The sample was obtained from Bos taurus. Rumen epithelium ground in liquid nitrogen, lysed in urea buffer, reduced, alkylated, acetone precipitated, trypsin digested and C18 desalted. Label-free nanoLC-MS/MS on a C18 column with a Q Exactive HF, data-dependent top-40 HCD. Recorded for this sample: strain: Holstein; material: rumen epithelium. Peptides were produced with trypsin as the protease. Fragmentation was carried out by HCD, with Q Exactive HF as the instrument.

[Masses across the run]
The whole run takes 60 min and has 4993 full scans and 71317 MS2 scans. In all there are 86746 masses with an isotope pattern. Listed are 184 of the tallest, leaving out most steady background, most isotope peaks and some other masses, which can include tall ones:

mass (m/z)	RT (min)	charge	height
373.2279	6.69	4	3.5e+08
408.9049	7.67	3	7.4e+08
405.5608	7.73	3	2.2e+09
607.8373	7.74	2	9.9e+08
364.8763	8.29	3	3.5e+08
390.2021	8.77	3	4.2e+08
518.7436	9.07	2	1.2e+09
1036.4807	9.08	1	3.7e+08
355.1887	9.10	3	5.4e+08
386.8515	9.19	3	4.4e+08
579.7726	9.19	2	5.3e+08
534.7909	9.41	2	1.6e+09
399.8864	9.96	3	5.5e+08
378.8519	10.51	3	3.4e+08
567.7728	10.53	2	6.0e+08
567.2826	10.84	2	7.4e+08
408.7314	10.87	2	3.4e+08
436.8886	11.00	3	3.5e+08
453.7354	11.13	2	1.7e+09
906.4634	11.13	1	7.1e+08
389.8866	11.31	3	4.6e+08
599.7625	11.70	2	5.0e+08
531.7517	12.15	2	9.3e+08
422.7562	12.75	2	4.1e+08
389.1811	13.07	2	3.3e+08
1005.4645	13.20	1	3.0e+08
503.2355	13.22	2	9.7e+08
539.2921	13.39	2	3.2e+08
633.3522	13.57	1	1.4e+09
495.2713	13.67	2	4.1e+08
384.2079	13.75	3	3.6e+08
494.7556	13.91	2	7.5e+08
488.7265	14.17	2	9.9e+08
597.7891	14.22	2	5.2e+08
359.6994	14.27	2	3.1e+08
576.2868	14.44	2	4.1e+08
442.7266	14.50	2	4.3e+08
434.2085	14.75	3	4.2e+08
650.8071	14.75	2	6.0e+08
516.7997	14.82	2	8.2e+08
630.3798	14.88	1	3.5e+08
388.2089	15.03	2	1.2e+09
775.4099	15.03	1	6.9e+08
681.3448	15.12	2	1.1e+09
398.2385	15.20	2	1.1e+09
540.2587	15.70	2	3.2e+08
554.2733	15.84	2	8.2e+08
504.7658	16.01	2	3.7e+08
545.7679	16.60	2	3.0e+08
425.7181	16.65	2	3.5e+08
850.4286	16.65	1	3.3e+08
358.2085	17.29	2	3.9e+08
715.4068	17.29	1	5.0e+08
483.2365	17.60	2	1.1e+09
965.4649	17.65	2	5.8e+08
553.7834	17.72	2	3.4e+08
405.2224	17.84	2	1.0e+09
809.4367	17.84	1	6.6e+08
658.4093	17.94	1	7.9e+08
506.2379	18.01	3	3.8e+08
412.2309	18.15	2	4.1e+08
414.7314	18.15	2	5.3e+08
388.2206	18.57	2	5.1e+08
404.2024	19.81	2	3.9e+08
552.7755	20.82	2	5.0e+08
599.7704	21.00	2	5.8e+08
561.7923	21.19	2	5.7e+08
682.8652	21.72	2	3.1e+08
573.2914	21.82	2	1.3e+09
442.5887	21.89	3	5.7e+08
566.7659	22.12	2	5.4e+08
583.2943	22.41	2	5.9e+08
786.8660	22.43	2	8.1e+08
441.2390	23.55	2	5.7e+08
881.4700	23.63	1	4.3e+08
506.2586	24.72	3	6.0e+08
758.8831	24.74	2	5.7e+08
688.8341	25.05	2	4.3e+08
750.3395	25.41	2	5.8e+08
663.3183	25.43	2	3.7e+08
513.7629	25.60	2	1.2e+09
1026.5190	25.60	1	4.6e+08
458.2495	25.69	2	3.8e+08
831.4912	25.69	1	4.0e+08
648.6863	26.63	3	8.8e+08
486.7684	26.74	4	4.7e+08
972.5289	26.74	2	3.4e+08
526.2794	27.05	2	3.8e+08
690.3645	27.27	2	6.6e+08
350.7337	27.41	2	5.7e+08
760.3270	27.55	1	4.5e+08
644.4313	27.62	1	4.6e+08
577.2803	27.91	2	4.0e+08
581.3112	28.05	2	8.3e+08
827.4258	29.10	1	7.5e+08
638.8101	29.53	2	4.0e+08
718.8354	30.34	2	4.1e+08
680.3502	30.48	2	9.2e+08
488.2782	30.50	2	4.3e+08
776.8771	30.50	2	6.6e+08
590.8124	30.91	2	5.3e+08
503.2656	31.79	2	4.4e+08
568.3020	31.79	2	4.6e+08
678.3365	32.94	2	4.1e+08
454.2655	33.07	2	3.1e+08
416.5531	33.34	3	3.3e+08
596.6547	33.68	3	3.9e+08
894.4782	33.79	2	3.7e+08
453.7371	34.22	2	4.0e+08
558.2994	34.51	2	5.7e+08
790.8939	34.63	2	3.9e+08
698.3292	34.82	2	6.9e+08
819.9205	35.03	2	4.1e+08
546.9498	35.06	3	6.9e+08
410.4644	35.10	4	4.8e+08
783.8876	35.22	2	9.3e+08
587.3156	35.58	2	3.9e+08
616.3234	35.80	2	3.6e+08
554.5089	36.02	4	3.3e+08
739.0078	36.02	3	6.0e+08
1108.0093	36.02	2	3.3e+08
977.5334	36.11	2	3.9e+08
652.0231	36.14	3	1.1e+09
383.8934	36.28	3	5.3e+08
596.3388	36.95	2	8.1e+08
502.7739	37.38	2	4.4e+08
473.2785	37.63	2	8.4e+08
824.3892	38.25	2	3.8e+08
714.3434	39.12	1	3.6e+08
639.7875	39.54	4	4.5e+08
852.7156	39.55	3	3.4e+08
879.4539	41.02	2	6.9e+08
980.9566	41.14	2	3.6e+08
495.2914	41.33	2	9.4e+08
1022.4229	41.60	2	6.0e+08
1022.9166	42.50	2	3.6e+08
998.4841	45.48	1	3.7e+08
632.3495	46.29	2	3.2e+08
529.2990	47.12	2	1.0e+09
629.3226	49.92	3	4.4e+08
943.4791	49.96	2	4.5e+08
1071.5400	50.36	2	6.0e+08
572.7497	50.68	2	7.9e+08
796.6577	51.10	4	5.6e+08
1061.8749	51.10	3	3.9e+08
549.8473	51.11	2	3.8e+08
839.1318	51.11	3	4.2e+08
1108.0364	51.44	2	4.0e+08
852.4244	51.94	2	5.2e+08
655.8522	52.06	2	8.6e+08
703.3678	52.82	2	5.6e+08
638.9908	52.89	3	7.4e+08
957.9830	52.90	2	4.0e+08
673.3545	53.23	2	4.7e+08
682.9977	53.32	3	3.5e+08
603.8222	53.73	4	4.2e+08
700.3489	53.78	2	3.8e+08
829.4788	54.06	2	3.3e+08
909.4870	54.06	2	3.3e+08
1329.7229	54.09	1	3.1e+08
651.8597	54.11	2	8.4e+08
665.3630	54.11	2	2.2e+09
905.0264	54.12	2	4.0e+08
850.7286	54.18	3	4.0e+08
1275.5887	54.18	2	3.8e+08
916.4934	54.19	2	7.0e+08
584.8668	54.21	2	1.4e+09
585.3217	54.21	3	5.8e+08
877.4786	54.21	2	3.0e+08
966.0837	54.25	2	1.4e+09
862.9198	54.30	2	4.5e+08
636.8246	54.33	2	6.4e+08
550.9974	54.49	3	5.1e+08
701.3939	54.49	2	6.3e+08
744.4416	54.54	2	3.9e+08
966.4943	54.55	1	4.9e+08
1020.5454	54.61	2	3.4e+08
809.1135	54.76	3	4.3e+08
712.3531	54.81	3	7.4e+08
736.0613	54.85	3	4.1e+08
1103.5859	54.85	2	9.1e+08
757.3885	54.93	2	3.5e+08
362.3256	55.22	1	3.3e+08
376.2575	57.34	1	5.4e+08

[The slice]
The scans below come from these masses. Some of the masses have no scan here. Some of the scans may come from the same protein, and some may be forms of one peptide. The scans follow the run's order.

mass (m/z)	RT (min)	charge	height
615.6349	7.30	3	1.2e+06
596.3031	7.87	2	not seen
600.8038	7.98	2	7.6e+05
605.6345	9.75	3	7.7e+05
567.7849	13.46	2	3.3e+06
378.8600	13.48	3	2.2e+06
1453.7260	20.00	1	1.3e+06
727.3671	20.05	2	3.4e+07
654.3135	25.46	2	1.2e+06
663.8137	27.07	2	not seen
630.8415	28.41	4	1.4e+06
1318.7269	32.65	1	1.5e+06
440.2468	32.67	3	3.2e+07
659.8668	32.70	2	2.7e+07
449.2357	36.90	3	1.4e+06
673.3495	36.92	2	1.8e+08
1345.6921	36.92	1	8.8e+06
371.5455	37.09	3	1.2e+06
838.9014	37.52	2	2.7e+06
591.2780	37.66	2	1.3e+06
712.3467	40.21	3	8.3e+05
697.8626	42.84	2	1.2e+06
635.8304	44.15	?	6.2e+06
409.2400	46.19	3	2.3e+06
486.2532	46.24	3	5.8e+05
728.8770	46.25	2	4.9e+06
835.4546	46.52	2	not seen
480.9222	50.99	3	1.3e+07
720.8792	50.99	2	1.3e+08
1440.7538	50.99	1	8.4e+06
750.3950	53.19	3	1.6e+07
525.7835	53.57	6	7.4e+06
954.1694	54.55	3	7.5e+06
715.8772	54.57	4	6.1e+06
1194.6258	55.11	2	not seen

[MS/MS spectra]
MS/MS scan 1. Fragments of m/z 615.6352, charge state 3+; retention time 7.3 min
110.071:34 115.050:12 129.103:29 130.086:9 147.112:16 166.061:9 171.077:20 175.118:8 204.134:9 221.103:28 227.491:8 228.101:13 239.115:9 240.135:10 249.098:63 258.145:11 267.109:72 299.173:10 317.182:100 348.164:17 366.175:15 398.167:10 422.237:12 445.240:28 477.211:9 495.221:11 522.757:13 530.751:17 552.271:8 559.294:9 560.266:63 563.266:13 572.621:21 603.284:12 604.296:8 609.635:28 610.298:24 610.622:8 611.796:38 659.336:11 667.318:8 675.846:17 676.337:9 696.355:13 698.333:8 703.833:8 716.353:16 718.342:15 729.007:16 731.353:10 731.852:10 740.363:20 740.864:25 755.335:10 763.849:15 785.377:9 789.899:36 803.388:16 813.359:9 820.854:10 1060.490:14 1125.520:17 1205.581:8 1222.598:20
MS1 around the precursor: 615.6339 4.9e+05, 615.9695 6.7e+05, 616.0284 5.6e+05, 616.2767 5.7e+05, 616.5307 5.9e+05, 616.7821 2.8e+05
Shortlist: no confident match

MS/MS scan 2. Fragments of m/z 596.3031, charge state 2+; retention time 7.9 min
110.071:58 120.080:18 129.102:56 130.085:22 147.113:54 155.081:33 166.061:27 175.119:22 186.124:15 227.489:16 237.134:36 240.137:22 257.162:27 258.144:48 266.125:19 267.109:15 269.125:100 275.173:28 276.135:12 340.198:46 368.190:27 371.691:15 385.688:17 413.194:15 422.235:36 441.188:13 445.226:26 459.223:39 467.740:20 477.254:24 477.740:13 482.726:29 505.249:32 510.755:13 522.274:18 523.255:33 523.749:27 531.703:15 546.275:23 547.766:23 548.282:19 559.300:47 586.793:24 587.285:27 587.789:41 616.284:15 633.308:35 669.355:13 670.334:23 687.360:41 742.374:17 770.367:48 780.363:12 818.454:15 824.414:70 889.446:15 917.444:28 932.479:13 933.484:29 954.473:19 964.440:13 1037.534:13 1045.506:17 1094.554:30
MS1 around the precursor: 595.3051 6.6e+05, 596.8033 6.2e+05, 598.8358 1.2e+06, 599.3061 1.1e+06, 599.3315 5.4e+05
Shortlist:
1) PGNVHQHFQK, probability 99%
Protein: a variant or close relative of Serpin domain-containing protein (LOC519132, A0A3Q1ML33)
Interpreted peaks:
147.11: y1
275.17: y2
422.24: y3
559.30: y4
687.36: y5
824.41: y6
1037.53: y8
1094.55: y9
155.08: b2
269.13: b3
368.19: b4
505.25: b5
633.31: b6
770.37: b7
385.69: b7²⁺
917.44: b8
459.22: b8²⁺
1045.51: b9
523.26: b9²⁺
129.10: y1-H2O
130.09: y1-NH3
257.16: y2-H2O
258.14: y2-NH3
670.33: y5-NH3
510.76: y8-NH3²⁺
616.28: b6-NH3
340.20: a4
477.25: a5
742.37: a7
889.45: a8
587.79: parent-NH3²⁺
237.13: int. VH
266.13: int. HQ
276.14: int. FQ
413.19: int. QHF
110.07: imm(H)
120.08: imm(F)

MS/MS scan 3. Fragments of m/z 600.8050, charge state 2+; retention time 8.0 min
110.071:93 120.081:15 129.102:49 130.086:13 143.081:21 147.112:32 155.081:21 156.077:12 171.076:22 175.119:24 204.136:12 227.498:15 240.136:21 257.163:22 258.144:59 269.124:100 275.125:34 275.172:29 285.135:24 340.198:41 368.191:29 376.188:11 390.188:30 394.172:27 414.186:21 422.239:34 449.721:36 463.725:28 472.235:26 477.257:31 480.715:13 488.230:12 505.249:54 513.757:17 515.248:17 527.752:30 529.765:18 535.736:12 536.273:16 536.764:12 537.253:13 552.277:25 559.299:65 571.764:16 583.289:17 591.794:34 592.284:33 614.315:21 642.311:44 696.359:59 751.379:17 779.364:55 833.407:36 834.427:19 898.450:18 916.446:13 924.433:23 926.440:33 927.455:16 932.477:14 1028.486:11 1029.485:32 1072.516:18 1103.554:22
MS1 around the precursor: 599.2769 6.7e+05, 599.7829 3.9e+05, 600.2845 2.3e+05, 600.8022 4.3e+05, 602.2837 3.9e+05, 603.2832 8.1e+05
Shortlist:
1) PGNVHHHFQK, probability 99%
Protein: Serpin domain-containing protein (LOC519132, A0A3Q1ML33)
Interpreted peaks:
147.11: y1
275.17: y2
422.24: y3
559.30: y4
696.36: y5
833.41: y6
932.48: y7
1103.55: y9
552.28: y9²⁺
155.08: b2
269.12: b3
368.19: b4
505.25: b5
642.31: b6
779.36: b7
390.19: b7²⁺
926.44: b8
463.73: b8²⁺
527.75: b9²⁺
129.10: y1-H2O
130.09: y1-NH3
257.16: y2-H2O
258.14: y2-NH3
1029.49: y8-NH3
515.25: y8-NH3²⁺
488.23: b5-NH3
340.20: a4
477.26: a5
614.32: a6
751.38: a7
591.79: parent-H2O²⁺
592.28: parent-NH3²⁺
275.13: int. HH
285.14: int. HF
110.07: imm(H)
120.08: imm(F)

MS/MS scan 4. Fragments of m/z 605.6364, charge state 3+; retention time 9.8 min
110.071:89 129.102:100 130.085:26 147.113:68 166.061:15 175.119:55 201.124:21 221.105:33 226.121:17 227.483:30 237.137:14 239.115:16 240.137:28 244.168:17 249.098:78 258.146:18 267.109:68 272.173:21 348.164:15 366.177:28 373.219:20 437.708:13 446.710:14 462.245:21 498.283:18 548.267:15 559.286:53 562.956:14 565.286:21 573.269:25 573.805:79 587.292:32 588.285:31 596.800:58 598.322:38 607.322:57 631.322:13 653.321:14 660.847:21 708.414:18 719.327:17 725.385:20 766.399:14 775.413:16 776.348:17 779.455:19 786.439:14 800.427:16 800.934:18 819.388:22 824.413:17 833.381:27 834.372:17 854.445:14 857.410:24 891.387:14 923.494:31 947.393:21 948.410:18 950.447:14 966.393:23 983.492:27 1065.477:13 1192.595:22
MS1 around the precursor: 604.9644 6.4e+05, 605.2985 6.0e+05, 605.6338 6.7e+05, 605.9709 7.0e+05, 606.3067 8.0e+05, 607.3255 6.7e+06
Shortlist:
1) EHVEKPGN[Deamidated]VHQHFQK, probability 95%
Protein: a variant or close relative of Serpin domain-containing protein (LOC519132, A0A3Q1ML33)
Interpreted peaks:
147.11: y1
824.41: y6
923.49: y7
462.25: y7²⁺
548.27: y9²⁺
1192.60: y10
596.80: y10²⁺
660.85: y11²⁺
267.11: b2
366.18: b3
446.71: b8²⁺
129.10: y1-H2O
130.09: y1-NH3
258.15: y2-NH3
588.29: y10-NH3²⁺
766.40: y13-NH3²⁺
249.10: b2-H2O
348.16: b3-H2O
437.71: b8-H2O²⁺
239.12: a2
110.07: imm(H)

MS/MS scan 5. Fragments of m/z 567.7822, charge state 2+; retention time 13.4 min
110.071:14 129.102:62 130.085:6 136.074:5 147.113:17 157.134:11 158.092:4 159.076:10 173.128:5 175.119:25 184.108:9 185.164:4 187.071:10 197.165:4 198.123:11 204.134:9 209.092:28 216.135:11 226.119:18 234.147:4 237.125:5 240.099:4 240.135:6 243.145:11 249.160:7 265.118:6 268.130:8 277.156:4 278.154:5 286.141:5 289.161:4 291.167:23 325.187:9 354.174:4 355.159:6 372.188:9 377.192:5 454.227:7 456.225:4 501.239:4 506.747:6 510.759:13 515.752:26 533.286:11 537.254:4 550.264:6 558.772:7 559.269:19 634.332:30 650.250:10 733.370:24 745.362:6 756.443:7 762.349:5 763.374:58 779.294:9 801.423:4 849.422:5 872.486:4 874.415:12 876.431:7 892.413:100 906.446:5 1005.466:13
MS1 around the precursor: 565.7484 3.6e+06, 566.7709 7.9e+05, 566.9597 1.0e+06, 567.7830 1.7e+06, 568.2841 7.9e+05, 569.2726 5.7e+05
Shortlist:
1) DASKPVQMMK, probability 90%
Protein: a variant or close relative of Serpin domain-containing protein (LOC519132, A0A3Q1ML33)
Interpreted peaks:
147.11: y1
278.15: y2
537.25: y4
733.37: y6
187.07: b2
129.10: y1-H2O
130.09: y1-NH3
159.08: a2
559.27: parent-NH3²⁺

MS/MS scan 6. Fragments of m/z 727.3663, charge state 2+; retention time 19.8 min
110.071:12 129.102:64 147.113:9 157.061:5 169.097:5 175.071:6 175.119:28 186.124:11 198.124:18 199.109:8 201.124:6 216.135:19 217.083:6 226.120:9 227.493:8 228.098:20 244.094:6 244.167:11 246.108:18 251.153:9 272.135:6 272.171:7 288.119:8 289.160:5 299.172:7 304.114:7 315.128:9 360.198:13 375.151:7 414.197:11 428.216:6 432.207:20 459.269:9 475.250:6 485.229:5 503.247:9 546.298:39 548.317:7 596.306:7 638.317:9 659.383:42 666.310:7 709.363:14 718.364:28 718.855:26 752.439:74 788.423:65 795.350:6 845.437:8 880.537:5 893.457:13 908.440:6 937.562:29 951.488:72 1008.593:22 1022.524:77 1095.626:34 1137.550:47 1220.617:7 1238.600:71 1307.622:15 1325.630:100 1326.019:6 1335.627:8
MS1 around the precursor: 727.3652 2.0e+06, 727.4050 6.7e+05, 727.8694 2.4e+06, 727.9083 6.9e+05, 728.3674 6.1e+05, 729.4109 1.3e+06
Shortlist:
1) KSTDAYELSVANR, probability 99%
Protein: Serpin domain-containing protein (LOC519132, A0A3Q1ML33)
Interpreted peaks:
175.12: y1
289.16: y2
360.20: y3
459.27: y4
546.30: y5
659.38: y6
788.42: y7
951.49: y8
1022.52: y9
1137.55: y10
1238.60: y11
1325.63: y12
216.14: b2
432.21: b4
503.25: b5
666.31: b6
795.35: b7
908.44: b8
272.14: y2-NH3
1307.62: y12-H2O
198.12: b2-H2O
199.11: b2-NH3
299.17: b3-H2O
414.20: b4-H2O
475.25: a5
638.32: a6
718.36: parent-H2O²⁺
718.86: parent-NH3²⁺
201.12: int. LS
217.08: int. TD
288.12: int. TDA
304.11: int. STD
375.15: int. STDA
Likely interfering peptide: SSALSAGKPAVNVPR, charge 2, m/z 727.41; its peaks: b2 175.07, b3 246.11, y2 272.17, y7 752.44, y8 880.54, y9 937.56, y10 1008.59, y11 1095.63

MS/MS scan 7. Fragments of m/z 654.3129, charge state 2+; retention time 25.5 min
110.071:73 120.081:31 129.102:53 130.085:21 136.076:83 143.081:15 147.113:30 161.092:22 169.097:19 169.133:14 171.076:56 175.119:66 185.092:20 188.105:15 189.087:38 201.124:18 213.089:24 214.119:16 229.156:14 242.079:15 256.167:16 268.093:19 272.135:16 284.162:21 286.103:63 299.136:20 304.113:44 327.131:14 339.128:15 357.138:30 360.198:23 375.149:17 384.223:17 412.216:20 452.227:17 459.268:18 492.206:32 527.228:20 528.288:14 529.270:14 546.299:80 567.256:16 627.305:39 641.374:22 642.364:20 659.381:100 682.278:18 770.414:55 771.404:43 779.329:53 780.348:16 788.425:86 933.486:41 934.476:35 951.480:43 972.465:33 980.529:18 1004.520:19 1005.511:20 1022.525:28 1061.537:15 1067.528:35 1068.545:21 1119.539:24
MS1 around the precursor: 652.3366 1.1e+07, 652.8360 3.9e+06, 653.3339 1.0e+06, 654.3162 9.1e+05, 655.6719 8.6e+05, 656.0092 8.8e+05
Against scan 6, the neutral mass is about 146.11 Da lighter. Recurring here: scan 6's y1, y3, y4, y5, y6, y7, y8 and y9. Shifted by that mass: scan 6's b4 to 286.10 (b3 here), b5 to 357.14 (b4 here).
Shortlist:
1) STD[Dehydrated]AYELSVANR, probability 70%
2) STDAYE[Dehydrated]LSVANR, probability 10%
Same sequence; the site is what is uncertain.
Protein: Serpin domain-containing protein (LOC519132, A0A3Q1ML33), if the peptide is right
Interpreted peaks (best match):
175.12: y1
360.20: y3
459.27: y4
546.30: y5
659.38: y6
788.43: y7
951.48: y8
1022.53: y9
1119.54: y10
189.09: b2
286.10: b3
357.14: b4
272.14: y2-NH3
528.29: y5-H2O
529.27: y5-NH3
641.37: y6-H2O
770.41: y7-H2O
771.40: y7-NH3
933.49: y8-H2O
1004.52: y9-H2O
171.08: b2-H2O
268.09: b3-H2O
339.13: b4-H2O
161.09: a2
201.12: int. LS
136.08: imm(Y)

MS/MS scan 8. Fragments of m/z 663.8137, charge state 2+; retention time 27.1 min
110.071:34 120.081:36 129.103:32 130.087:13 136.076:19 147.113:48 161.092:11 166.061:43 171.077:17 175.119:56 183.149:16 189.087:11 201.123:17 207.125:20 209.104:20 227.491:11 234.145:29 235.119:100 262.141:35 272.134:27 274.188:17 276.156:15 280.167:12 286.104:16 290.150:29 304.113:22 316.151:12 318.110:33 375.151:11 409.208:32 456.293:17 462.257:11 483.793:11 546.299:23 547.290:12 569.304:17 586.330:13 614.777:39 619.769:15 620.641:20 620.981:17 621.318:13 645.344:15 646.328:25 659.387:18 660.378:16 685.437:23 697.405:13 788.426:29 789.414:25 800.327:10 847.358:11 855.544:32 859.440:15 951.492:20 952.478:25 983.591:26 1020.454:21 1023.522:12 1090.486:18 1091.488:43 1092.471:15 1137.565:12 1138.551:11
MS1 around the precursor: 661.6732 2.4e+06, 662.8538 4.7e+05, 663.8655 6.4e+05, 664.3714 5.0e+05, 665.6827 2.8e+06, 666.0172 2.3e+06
Shortlist:
1) STDAYELSVAN[Deamidated]R, probability 95%
Protein: Serpin domain-containing protein (LOC519132, A0A3Q1ML33)
Interpreted peaks:
175.12: y1
290.15: y2
547.29: y5
660.38: y6
789.41: y7
952.48: y8
1023.52: y9
1138.55: y10
189.09: b2
304.11: b3
375.15: b4
171.08: b2-H2O
286.10: b3-H2O
161.09: a2
136.08: imm(Y)

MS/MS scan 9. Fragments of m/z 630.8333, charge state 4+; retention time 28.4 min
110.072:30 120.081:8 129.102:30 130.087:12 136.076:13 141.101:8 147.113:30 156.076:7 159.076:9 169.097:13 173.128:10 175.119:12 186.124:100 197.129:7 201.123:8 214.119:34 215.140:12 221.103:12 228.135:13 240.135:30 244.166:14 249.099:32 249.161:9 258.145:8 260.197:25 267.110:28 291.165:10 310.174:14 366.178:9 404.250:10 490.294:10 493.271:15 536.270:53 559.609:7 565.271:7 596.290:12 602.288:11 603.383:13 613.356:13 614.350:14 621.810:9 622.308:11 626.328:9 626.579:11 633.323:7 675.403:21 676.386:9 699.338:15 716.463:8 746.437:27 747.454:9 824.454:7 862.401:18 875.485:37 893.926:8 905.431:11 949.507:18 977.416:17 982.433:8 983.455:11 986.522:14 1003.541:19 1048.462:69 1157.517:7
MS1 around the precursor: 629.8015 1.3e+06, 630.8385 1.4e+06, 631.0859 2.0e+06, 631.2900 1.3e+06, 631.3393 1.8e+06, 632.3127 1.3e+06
Shortlist:
1) EHVEKPGNVHHHFQQLLTELK, probability 90%
Protein: a variant or close relative of Serpin domain-containing protein (LOC519132, A0A3Q1ML33)
Interpreted peaks:
147.11: y1
260.20: y2
490.29: y4
716.46: y6
949.51: y16²⁺
267.11: b2
366.18: b3
559.61: b14³⁺
602.29: b15³⁺
129.10: y1-H2O
130.09: y1-NH3
249.10: b2-H2O
893.93: b15-H2O²⁺
626.33: parent-H2O⁴⁺
626.58: parent-NH3⁴⁺
110.07: imm(H)
120.08: imm(F)
Likely interfering peptide: NVADYYPEYK, charge 2, m/z 631.29; its peaks: b2 214.12, y2 310.17, y4 536.27, y5 699.34, y6 862.40, y8 1048.46

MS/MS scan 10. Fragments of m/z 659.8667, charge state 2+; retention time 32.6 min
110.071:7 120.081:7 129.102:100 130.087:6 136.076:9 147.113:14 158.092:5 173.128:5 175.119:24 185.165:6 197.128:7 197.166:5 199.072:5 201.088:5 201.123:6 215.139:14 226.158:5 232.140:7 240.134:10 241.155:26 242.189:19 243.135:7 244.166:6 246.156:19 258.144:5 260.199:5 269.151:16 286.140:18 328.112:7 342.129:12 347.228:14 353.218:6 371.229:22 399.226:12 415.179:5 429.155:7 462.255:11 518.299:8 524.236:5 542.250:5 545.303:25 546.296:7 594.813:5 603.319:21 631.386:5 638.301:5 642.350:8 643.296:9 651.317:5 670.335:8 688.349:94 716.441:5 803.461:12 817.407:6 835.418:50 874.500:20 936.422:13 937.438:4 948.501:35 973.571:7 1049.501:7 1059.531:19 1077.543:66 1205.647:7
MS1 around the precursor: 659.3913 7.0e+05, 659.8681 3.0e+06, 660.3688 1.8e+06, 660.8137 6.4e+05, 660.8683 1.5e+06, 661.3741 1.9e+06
Shortlist:
1) IKELFPEDSLK, probability 99%
Protein: a variant or close relative of Serpin domain-containing protein (LOC519132, A0A3Q1ML33)
Interpreted peaks:
147.11: y1
260.20: y2
347.23: y3
462.26: y4
688.35: y6
835.42: y7
948.50: y8
1077.54: y9
1205.65: y10
603.32: y10²⁺
242.19: b2
371.23: b3
631.39: b5
1059.53: b9
129.10: y1-H2O
130.09: y1-NH3
670.34: y6-H2O
817.41: y7-H2O
594.81: y10-NH3²⁺
353.22: b3-H2O
173.13: int. SL-CO
201.12: int. SL
215.14: int. EL-CO
240.13: int. KE-H2O
243.14: int. EL
258.14: int. KE
342.13: int. PED
518.30: int. KELF
120.08: imm(F)

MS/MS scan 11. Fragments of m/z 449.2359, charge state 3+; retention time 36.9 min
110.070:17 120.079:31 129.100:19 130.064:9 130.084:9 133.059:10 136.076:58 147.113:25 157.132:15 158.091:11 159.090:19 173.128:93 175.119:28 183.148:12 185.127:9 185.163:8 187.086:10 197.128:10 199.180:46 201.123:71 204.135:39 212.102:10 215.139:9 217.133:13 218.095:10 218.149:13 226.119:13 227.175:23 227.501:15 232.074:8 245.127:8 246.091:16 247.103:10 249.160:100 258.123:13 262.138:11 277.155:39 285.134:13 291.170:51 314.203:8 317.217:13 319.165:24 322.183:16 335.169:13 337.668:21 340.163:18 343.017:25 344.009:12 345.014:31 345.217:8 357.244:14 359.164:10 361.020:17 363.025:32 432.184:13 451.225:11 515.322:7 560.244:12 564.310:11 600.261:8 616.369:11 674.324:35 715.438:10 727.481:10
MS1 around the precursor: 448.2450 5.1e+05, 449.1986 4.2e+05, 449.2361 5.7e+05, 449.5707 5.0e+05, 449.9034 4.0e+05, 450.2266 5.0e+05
Shortlist:
1) LIAWTSPQNMGK, probability 90%
Protein: a variant or close relative of Serpin domain-containing protein (LOC519132, A0A3Q1ML33)
Interpreted peaks:
147.11: y1
204.14: y2
335.17: y3
674.32: y6
337.67: y6²⁺
227.18: b2
129.10: y1-H2O
130.08: y1-NH3
432.18: y4-NH3
560.24: y5-NH3
199.18: a2
159.09: imm(W)

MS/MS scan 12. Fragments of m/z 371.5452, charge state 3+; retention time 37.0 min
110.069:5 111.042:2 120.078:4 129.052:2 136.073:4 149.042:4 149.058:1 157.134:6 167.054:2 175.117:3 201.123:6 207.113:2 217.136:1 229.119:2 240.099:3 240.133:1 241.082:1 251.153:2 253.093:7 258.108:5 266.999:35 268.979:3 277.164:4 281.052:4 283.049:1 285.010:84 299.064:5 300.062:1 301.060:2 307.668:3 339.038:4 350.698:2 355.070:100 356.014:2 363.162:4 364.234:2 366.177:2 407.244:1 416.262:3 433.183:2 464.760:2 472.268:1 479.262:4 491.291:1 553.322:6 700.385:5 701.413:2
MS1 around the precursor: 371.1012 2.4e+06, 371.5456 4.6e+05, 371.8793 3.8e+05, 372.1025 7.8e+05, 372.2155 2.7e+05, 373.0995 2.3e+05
Shortlist:
1) AIDLFHQIR, probability 90%
Protein: Serpin domain-containing protein (LOC519132, A0A3Q1ML33)
Interpreted peaks:
175.12: y1
416.26: y3
553.32: y4
277.16: y4²⁺
700.39: y5
350.70: y5²⁺
407.24: y6²⁺
464.76: y7²⁺
157.13: a2
110.07: imm(H)
120.08: imm(F)

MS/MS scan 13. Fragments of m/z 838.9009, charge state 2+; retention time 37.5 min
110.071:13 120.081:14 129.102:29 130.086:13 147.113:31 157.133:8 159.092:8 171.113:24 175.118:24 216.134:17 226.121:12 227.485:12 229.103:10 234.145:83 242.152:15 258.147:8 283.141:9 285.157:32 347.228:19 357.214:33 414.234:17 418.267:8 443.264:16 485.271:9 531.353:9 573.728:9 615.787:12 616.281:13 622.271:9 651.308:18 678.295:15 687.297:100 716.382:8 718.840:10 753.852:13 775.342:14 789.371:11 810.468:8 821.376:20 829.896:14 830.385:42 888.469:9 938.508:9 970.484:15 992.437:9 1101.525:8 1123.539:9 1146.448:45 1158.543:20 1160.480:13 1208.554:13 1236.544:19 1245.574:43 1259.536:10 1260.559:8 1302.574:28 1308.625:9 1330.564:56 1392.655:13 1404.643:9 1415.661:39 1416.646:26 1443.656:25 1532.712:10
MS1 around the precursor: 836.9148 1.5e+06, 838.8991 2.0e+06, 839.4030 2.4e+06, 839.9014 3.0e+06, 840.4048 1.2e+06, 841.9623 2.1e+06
Shortlist:
1) VANFSGMTGSGDLAISK with a sodium ion in place of a proton (+21.982 Da) (unlocalised), probability 90%
Protein: a variant or close relative of Serpin domain-containing protein (LOC519132, A0A3Q1ML33)
Interpreted peaks:
147.11: y1
234.15: y2
347.23: y3
418.27: y4
531.35: y5
970.48: y10
1101.53: y11
1158.54: y12
1245.57: y13
1392.66: y14
753.85: y15²⁺
789.37: y16²⁺
171.11: b2
285.16: b3
1146.45: b12
1259.54: b13
1330.56: b14
1443.66: b15
129.10: y1-H2O
130.09: y1-NH3
216.13: y2-H2O
1302.57: a14
1415.66: a15
829.90: parent-H2O²⁺
830.39: parent-NH3²⁺
120.08: imm(F)

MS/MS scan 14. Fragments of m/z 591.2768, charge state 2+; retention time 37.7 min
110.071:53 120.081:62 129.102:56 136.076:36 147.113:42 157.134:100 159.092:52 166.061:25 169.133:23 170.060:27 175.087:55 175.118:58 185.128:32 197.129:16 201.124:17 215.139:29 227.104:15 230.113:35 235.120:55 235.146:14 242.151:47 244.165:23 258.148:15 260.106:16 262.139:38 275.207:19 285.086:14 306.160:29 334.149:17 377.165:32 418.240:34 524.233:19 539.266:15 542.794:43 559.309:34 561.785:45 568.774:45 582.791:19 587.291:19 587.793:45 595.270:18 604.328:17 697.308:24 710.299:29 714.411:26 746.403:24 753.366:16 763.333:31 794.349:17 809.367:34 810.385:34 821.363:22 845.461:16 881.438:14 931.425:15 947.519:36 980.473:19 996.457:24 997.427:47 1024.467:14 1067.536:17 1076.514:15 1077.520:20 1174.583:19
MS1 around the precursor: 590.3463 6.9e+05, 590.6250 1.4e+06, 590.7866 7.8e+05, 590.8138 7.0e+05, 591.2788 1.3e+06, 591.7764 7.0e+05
Shortlist:
1) ALGMVDAFN[Deamidated]DK, probability 99%
Protein: a variant or close relative of Serpin domain-containing protein (LOC519132, A0A3Q1ML33)
Interpreted peaks:
147.11: y1
262.14: y2
377.17: y3
524.23: y4
595.27: y5
710.30: y6
809.37: y7
997.43: y9
185.13: b2
242.15: b3
587.29: b6
129.10: y1-H2O
157.13: a2
120.08: imm(F)

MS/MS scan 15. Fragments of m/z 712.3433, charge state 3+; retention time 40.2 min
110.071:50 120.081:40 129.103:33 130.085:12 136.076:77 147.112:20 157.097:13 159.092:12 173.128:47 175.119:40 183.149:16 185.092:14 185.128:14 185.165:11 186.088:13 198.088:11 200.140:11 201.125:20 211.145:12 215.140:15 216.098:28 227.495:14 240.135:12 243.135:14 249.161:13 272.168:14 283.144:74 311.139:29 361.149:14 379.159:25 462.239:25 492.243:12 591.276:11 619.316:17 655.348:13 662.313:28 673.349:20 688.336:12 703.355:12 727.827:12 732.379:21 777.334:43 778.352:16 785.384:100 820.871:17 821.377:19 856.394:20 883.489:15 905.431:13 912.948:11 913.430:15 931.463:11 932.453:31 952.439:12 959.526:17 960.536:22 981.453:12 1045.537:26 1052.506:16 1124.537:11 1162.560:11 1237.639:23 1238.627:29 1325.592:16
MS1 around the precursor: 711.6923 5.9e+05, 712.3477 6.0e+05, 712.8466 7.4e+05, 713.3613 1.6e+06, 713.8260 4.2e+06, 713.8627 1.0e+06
Shortlist:
1) FYLASVESADFKN[Deamidated]AAEESR, probability 90%
Protein: Serpin domain-containing protein (LOC519132, A0A3Q1ML33)
Interpreted peaks:
175.12: y1
591.28: y5
662.31: y6
777.33: y7
905.43: y8
1052.51: y9
1325.59: y12
727.83: y13²⁺
820.87: y15²⁺
856.39: y16²⁺
912.95: y17²⁺
311.14: b2
283.14: a2
120.08: imm(F)
136.08: imm(Y)
821.38: y15²⁺ isotope

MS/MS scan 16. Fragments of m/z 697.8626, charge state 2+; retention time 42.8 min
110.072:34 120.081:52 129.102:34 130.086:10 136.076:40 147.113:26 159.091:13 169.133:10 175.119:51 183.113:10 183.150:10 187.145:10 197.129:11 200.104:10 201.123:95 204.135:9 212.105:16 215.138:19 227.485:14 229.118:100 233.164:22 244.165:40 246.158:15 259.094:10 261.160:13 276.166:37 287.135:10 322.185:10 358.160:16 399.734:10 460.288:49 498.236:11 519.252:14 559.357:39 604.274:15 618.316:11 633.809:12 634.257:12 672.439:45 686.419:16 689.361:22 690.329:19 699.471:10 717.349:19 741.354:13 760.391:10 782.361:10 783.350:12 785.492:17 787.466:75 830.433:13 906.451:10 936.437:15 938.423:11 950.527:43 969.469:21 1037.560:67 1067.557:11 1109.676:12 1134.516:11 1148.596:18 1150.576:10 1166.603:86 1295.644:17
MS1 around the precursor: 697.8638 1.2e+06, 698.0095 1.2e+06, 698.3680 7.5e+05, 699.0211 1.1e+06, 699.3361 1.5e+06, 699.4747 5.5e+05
Shortlist:
1) VEESYDLVATLR, probability 99%
Protein: a variant or close relative of Serpin domain-containing protein (LOC519132, A0A3Q1ML33)
Interpreted peaks:
175.12: y1
460.29: y4
559.36: y5
672.44: y6
787.47: y7
950.53: y8
1037.56: y9
1166.60: y10
1295.64: y11
229.12: b2
358.16: b3
1148.60: y10-H2O
201.12: a2
187.15: int. TL-CO
197.13: int. TL-H2O
215.14: int. TL
259.09: int. EE
136.08: imm(Y)

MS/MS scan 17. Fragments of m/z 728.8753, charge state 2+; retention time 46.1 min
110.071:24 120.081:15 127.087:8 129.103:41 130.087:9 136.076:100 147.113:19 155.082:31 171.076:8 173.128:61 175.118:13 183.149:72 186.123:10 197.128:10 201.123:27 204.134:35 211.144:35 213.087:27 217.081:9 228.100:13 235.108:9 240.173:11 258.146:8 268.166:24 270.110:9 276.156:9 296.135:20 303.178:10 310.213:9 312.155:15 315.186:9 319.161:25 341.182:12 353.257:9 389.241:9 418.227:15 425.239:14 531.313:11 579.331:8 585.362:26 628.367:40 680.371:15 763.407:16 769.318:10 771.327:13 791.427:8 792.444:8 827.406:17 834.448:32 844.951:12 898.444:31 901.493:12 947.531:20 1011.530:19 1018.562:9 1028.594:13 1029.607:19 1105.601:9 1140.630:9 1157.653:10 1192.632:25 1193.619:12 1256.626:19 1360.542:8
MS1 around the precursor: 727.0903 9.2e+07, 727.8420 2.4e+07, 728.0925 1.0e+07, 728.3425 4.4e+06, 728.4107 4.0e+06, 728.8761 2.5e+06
Shortlist:
1) SISSALAM[Oxidation]TYLGAR, probability 99%
Protein: Serpin domain-containing protein (LOC519132, A0A3Q1ML33)
Interpreted peaks:
175.12: y1
303.18: y3
680.37: y6
827.41: y7
898.44: y8
1011.53: y9
1256.63: y12
201.12: b2
763.41: y7-CH4SO
834.45: y8-CH4SO
947.53: y9-CH4SO
1018.56: y10-CH4SO
1105.60: y11-CH4SO
1192.63: y12-CH4SO
173.13: a2
136.08: imm(Y)

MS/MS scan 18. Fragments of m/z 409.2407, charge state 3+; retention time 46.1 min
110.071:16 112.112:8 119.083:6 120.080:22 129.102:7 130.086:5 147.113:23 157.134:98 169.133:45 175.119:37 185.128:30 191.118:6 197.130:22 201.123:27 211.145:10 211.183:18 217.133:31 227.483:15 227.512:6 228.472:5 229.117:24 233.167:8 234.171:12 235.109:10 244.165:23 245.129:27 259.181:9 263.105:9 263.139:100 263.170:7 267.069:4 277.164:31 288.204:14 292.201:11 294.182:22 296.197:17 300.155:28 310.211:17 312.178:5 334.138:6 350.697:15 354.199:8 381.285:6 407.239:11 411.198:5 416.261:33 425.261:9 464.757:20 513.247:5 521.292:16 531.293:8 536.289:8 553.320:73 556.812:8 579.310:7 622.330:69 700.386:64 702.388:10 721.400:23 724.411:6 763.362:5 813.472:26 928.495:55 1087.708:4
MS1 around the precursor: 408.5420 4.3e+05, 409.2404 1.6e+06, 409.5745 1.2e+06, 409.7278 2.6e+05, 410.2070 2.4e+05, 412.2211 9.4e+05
Against scan 12, the neutral mass is about 113.09 Da heavier. Shared peaks include that scan's y1, y3, y4, y4²⁺, y5, y5²⁺, y6²⁺ and y7²⁺.
Shortlist:
1) LAIDLFHQIR, probability 99%
Protein: Serpin domain-containing protein (LOC519132, A0A3Q1ML33)
Interpreted peaks:
175.12: y1
288.20: y2
416.26: y3
553.32: y4
277.16: y4²⁺
700.39: y5
350.70: y5²⁺
813.47: y6
407.24: y6²⁺
928.50: y7
464.76: y7²⁺
521.29: y8²⁺
556.81: y9²⁺
185.13: b2
536.29: y4-NH3
157.13: a2
201.12: int. ID-CO
229.12: int. ID
300.16: int. AID
513.25: int. DLFH
110.07: imm(H)
120.08: imm(F)

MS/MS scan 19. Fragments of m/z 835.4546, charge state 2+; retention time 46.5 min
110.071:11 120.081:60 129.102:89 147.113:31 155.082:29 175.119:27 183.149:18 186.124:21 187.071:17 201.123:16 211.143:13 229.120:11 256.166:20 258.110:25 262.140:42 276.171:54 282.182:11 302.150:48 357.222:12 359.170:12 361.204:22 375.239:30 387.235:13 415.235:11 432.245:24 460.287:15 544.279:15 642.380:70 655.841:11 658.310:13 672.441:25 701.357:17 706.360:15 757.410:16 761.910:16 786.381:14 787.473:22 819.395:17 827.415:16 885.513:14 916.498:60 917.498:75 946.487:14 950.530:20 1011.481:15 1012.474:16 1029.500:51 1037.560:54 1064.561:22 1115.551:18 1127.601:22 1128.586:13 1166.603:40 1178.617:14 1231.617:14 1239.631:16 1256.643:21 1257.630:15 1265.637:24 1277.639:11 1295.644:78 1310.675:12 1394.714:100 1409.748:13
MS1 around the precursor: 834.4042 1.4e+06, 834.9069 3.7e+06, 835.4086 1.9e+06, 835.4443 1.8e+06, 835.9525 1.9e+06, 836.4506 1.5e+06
Relative to scan 16, this peptide measures about 275.18 Da heavier. Recurring here: scan 16's y1, y4, y6, y7, y8, y9, y10 and y11.
Shortlist:
1) FKVEESYDLVATLR, probability 90%
Protein: a variant or close relative of Serpin domain-containing protein (LOC519132, A0A3Q1ML33)
Interpreted peaks:
175.12: y1
460.29: y4
672.44: y6
787.47: y7
950.53: y8
1037.56: y9
1166.60: y10
1295.64: y11
1394.71: y12
761.91: y13²⁺
276.17: b2
375.24: b3
1277.64: y11-H2O
120.08: imm(F)

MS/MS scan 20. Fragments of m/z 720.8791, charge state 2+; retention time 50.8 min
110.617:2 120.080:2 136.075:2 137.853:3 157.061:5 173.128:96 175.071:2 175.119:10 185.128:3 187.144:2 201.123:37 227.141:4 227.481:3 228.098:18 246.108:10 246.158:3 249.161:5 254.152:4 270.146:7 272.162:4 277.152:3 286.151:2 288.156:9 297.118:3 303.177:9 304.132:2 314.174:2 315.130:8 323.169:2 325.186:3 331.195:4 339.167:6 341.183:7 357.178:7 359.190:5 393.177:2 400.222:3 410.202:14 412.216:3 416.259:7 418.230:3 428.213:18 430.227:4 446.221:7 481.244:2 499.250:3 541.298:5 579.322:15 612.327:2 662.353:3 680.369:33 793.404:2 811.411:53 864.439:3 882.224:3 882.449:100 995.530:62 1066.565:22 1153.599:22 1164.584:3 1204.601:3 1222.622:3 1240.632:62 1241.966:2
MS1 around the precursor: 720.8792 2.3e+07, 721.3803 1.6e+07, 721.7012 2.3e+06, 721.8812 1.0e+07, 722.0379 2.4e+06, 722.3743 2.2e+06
Compared with scan 17, this peptide measures about 15.99 Da lighter. Recurring here: that scan's b2, y1, y3 and y6. Moved by the same mass: that scan's y7 to 811.41, y8 to 882.45, y9 to 995.53, y12 to 1240.63.
Shortlist:
1) SISSALAMTYLGAR, probability 99%
Protein: Serpin domain-containing protein (LOC519132, A0A3Q1ML33)
Interpreted peaks:
175.12: y1
246.16: y2
303.18: y3
416.26: y4
579.32: y5
680.37: y6
811.41: y7
882.45: y8
995.53: y9
1066.57: y10
1153.60: y11
1240.63: y12
201.12: b2
288.16: b3
446.22: b5
286.15: y3-NH3
662.35: y6-H2O
793.40: y7-H2O
864.44: y8-H2O
1222.62: y12-H2O
270.15: b3-H2O
357.18: b4-H2O
428.21: b5-H2O
541.30: b6-H2O
612.33: b7-H2O
173.13: a2
418.23: a5
157.06: int. SS-H2O
175.07: int. SS
185.13: int. AL
228.10: int. SSA-H2O
246.11: int. SSA
249.16: int. YL-CO
272.16: int. SAL
277.15: int. YL
304.13: int. AMT
359.19: int. ISSA
136.08: imm(Y)

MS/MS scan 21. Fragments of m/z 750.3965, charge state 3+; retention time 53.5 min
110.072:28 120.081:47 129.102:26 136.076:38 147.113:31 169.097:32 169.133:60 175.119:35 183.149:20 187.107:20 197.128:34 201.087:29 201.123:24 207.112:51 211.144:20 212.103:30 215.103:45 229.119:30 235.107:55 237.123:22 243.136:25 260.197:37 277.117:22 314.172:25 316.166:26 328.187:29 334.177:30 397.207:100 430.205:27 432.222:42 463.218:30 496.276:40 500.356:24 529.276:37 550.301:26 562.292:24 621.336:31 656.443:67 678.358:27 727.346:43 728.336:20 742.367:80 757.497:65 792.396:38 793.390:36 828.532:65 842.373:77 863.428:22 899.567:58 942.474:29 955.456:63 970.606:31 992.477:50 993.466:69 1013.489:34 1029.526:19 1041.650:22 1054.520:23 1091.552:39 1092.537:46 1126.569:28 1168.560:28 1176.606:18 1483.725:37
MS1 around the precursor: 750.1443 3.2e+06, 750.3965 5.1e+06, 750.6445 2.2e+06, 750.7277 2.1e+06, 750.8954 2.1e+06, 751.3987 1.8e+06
Shortlist:
1) SFVEVTEEGTEAAAATGVVIIR, probability 99%
Protein: a variant or close relative of Serpin domain-containing protein (LOC519132, A0A3Q1ML33)
Interpreted peaks:
175.12: y1
500.36: y4
656.44: y6
757.50: y7
828.53: y8
899.57: y9
970.61: y10
1041.65: y11
235.11: b2
334.18: b3
463.22: b4
562.29: b5
316.17: b3-H2O
207.11: a2
328.19: int. VEV
120.08: imm(F)

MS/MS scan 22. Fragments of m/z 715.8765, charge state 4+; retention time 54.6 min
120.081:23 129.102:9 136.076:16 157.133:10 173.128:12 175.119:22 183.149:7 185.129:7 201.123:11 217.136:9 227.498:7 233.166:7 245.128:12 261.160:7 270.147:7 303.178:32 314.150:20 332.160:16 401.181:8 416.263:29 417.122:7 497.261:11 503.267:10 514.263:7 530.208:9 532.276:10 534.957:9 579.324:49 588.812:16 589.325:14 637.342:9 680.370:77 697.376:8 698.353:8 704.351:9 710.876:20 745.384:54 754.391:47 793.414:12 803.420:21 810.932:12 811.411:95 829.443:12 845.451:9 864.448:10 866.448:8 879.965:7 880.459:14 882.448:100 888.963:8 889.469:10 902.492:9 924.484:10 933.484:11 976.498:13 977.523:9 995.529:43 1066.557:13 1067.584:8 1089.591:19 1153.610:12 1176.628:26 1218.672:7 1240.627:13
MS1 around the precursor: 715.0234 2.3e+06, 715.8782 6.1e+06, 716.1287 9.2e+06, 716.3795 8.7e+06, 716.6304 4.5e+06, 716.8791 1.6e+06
Against scan 20, the neutral mass is about 1419.73 Da heavier. Shared peaks include that scan's y5, y6, y7, y8, y9, y10, y11 and y12.
Shortlist:
1) KSEKENIFLSPFSISSALAMTYLGAR, probability 99%
Protein: Serpin domain-containing protein (LOC519132, A0A3Q1ML33)
Interpreted peaks:
175.12: y1
303.18: y3
416.26: y4
579.32: y5
680.37: y6
811.41: y7
882.45: y8
995.53: y9
1066.56: y10
1153.61: y11
1240.63: y12
829.44: b7
976.50: b8
1089.59: b9
1176.63: b10
588.81: b10²⁺
637.34: b11²⁺
710.88: b12²⁺
754.39: b13²⁺
503.27: b13³⁺
810.93: b14²⁺
933.48: b17²⁺
793.41: y7-H2O
864.45: y8-H2O
977.52: y9-H2O
698.35: b6-H2O
745.38: b13-H2O²⁺
845.45: b15-H2O²⁺
888.96: b16-H2O²⁺
924.48: b17-H2O²⁺
157.13: int. AL-CO
173.13: int. LS-CO
185.13: int. AL
201.12: int. LS
233.17: int. IF-CO
245.13: int. PF
261.16: int. IF
314.15: int. SPF-H2O
332.16: int. SPF
532.28: int. PFSIS
120.08: imm(F)
136.08: imm(Y)
889.47: b16-H2O²⁺ isotope

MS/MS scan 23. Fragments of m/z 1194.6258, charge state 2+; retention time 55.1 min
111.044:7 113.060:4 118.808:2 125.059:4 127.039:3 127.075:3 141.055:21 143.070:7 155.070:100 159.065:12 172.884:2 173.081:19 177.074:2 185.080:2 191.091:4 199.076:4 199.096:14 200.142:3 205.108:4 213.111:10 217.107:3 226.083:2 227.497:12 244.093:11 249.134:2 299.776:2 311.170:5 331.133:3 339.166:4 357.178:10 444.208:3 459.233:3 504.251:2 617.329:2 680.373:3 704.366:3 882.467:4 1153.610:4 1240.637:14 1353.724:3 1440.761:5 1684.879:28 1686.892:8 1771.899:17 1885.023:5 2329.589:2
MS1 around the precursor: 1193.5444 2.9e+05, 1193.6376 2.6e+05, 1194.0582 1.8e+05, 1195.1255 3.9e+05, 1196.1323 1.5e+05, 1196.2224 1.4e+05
Relative to scan 22, the neutral mass is about 472.24 Da lighter. The peaks in common include that scan's y6, y8, y11 and y12. Moved by the same mass: that scan's b8 to 504.25 (b4 here).
Shortlist:
1) ENIFLSPFSISSALAMTYLGAR, probability 90%
Protein: Serpin domain-containing protein (LOC519132, A0A3Q1ML33)
Interpreted peaks:
680.37: y6
882.47: y8
1153.61: y11
1240.64: y12
1353.72: y13
1440.76: y14
1684.88: y16
1771.90: y17
1885.02: y18
244.09: b2
357.18: b3
504.25: b4
617.33: b5
704.37: b6
226.08: b2-H2O
339.17: b3-H2O

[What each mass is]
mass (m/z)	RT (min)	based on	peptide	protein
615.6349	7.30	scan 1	not assigned	-
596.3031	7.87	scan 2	PGNVHQHFQK	a variant or close relative of Serpin domain-containing protein (A0A3Q1ML33)
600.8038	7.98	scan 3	PGNVHHHFQK	Serpin domain-containing protein (A0A3Q1ML33)
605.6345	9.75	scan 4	EHVEKPGN[Deamidated]VHQHFQK	a variant or close relative of Serpin domain-containing protein (A0A3Q1ML33)
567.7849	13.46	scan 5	DASKPVQMMK	a variant or close relative of Serpin domain-containing protein (A0A3Q1ML33)
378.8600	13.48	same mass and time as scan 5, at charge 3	DASKPVQMMK	a variant or close relative of Serpin domain-containing protein (A0A3Q1ML33)
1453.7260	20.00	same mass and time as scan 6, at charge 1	KSTDAYELSVANR	Serpin domain-containing protein (A0A3Q1ML33)
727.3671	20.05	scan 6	KSTDAYELSVANR	Serpin domain-containing protein (A0A3Q1ML33)
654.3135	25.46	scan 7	STD[Dehydrated]AYELSVANR (uncertain)	Serpin domain-containing protein (A0A3Q1ML33), if the peptide is right
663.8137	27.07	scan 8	STDAYELSVAN[Deamidated]R	Serpin domain-containing protein (A0A3Q1ML33)
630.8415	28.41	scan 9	EHVEKPGNVHHHFQQLLTELK	a variant or close relative of Serpin domain-containing protein (A0A3Q1ML33)
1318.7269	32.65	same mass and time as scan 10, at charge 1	IKELFPEDSLK	a variant or close relative of Serpin domain-containing protein (A0A3Q1ML33)
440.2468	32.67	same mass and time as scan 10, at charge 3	IKELFPEDSLK	a variant or close relative of Serpin domain-containing protein (A0A3Q1ML33)
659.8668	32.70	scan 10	IKELFPEDSLK	a variant or close relative of Serpin domain-containing protein (A0A3Q1ML33)
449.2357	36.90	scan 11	LIAWTSPQNMGK	a variant or close relative of Serpin domain-containing protein (A0A3Q1ML33)
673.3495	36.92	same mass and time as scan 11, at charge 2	LIAWTSPQNMGK	a variant or close relative of Serpin domain-containing protein (A0A3Q1ML33)
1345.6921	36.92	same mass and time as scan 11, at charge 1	LIAWTSPQNMGK	a variant or close relative of Serpin domain-containing protein (A0A3Q1ML33)
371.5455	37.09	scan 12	AIDLFHQIR	Serpin domain-containing protein (A0A3Q1ML33)
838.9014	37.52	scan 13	VANFSGMTGSGDLAISK + a sodium ion in place of a proton (+21.982 Da) (site open)	a variant or close relative of Serpin domain-containing protein (A0A3Q1ML33)
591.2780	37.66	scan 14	ALGMVDAFN[Deamidated]DK	a variant or close relative of Serpin domain-containing protein (A0A3Q1ML33)
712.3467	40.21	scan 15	FYLASVESADFKN[Deamidated]AAEESR	Serpin domain-containing protein (A0A3Q1ML33)
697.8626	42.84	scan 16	VEESYDLVATLR	a variant or close relative of Serpin domain-containing protein (A0A3Q1ML33)
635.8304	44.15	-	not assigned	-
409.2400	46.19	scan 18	LAIDLFHQIR	Serpin domain-containing protein (A0A3Q1ML33)
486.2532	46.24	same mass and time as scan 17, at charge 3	SISSALAM[Oxidation]TYLGAR	Serpin domain-containing protein (A0A3Q1ML33)
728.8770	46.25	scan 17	SISSALAM[Oxidation]TYLGAR	Serpin domain-containing protein (A0A3Q1ML33)
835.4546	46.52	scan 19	FKVEESYDLVATLR	a variant or close relative of Serpin domain-containing protein (A0A3Q1ML33)
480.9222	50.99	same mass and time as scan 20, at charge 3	SISSALAMTYLGAR	Serpin domain-containing protein (A0A3Q1ML33)
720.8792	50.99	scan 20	SISSALAMTYLGAR	Serpin domain-containing protein (A0A3Q1ML33)
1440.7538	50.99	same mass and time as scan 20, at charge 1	SISSALAMTYLGAR	Serpin domain-containing protein (A0A3Q1ML33)
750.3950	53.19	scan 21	SFVEVTEEGTEAAAATGVVIIR	a variant or close relative of Serpin domain-containing protein (A0A3Q1ML33)
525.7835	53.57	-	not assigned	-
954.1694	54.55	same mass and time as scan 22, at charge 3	KSEKENIFLSPFSISSALAMTYLGAR	Serpin domain-containing protein (A0A3Q1ML33)
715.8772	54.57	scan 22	KSEKENIFLSPFSISSALAMTYLGAR	Serpin domain-containing protein (A0A3Q1ML33)
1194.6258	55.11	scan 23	ENIFLSPFSISSALAMTYLGAR	Serpin domain-containing protein (A0A3Q1ML33)

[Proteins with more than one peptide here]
- Scans 2, 3, 4, 5, 6, 8, 9, 10, 11, 12, 13, 14, 15, 16, 17, 18, 19, 20, 21, 22 and 23: 20 peptides of Serpin domain-containing protein (LOC519132, A0A3Q1ML33) or of its close relatives. Scan 7 may belong here too.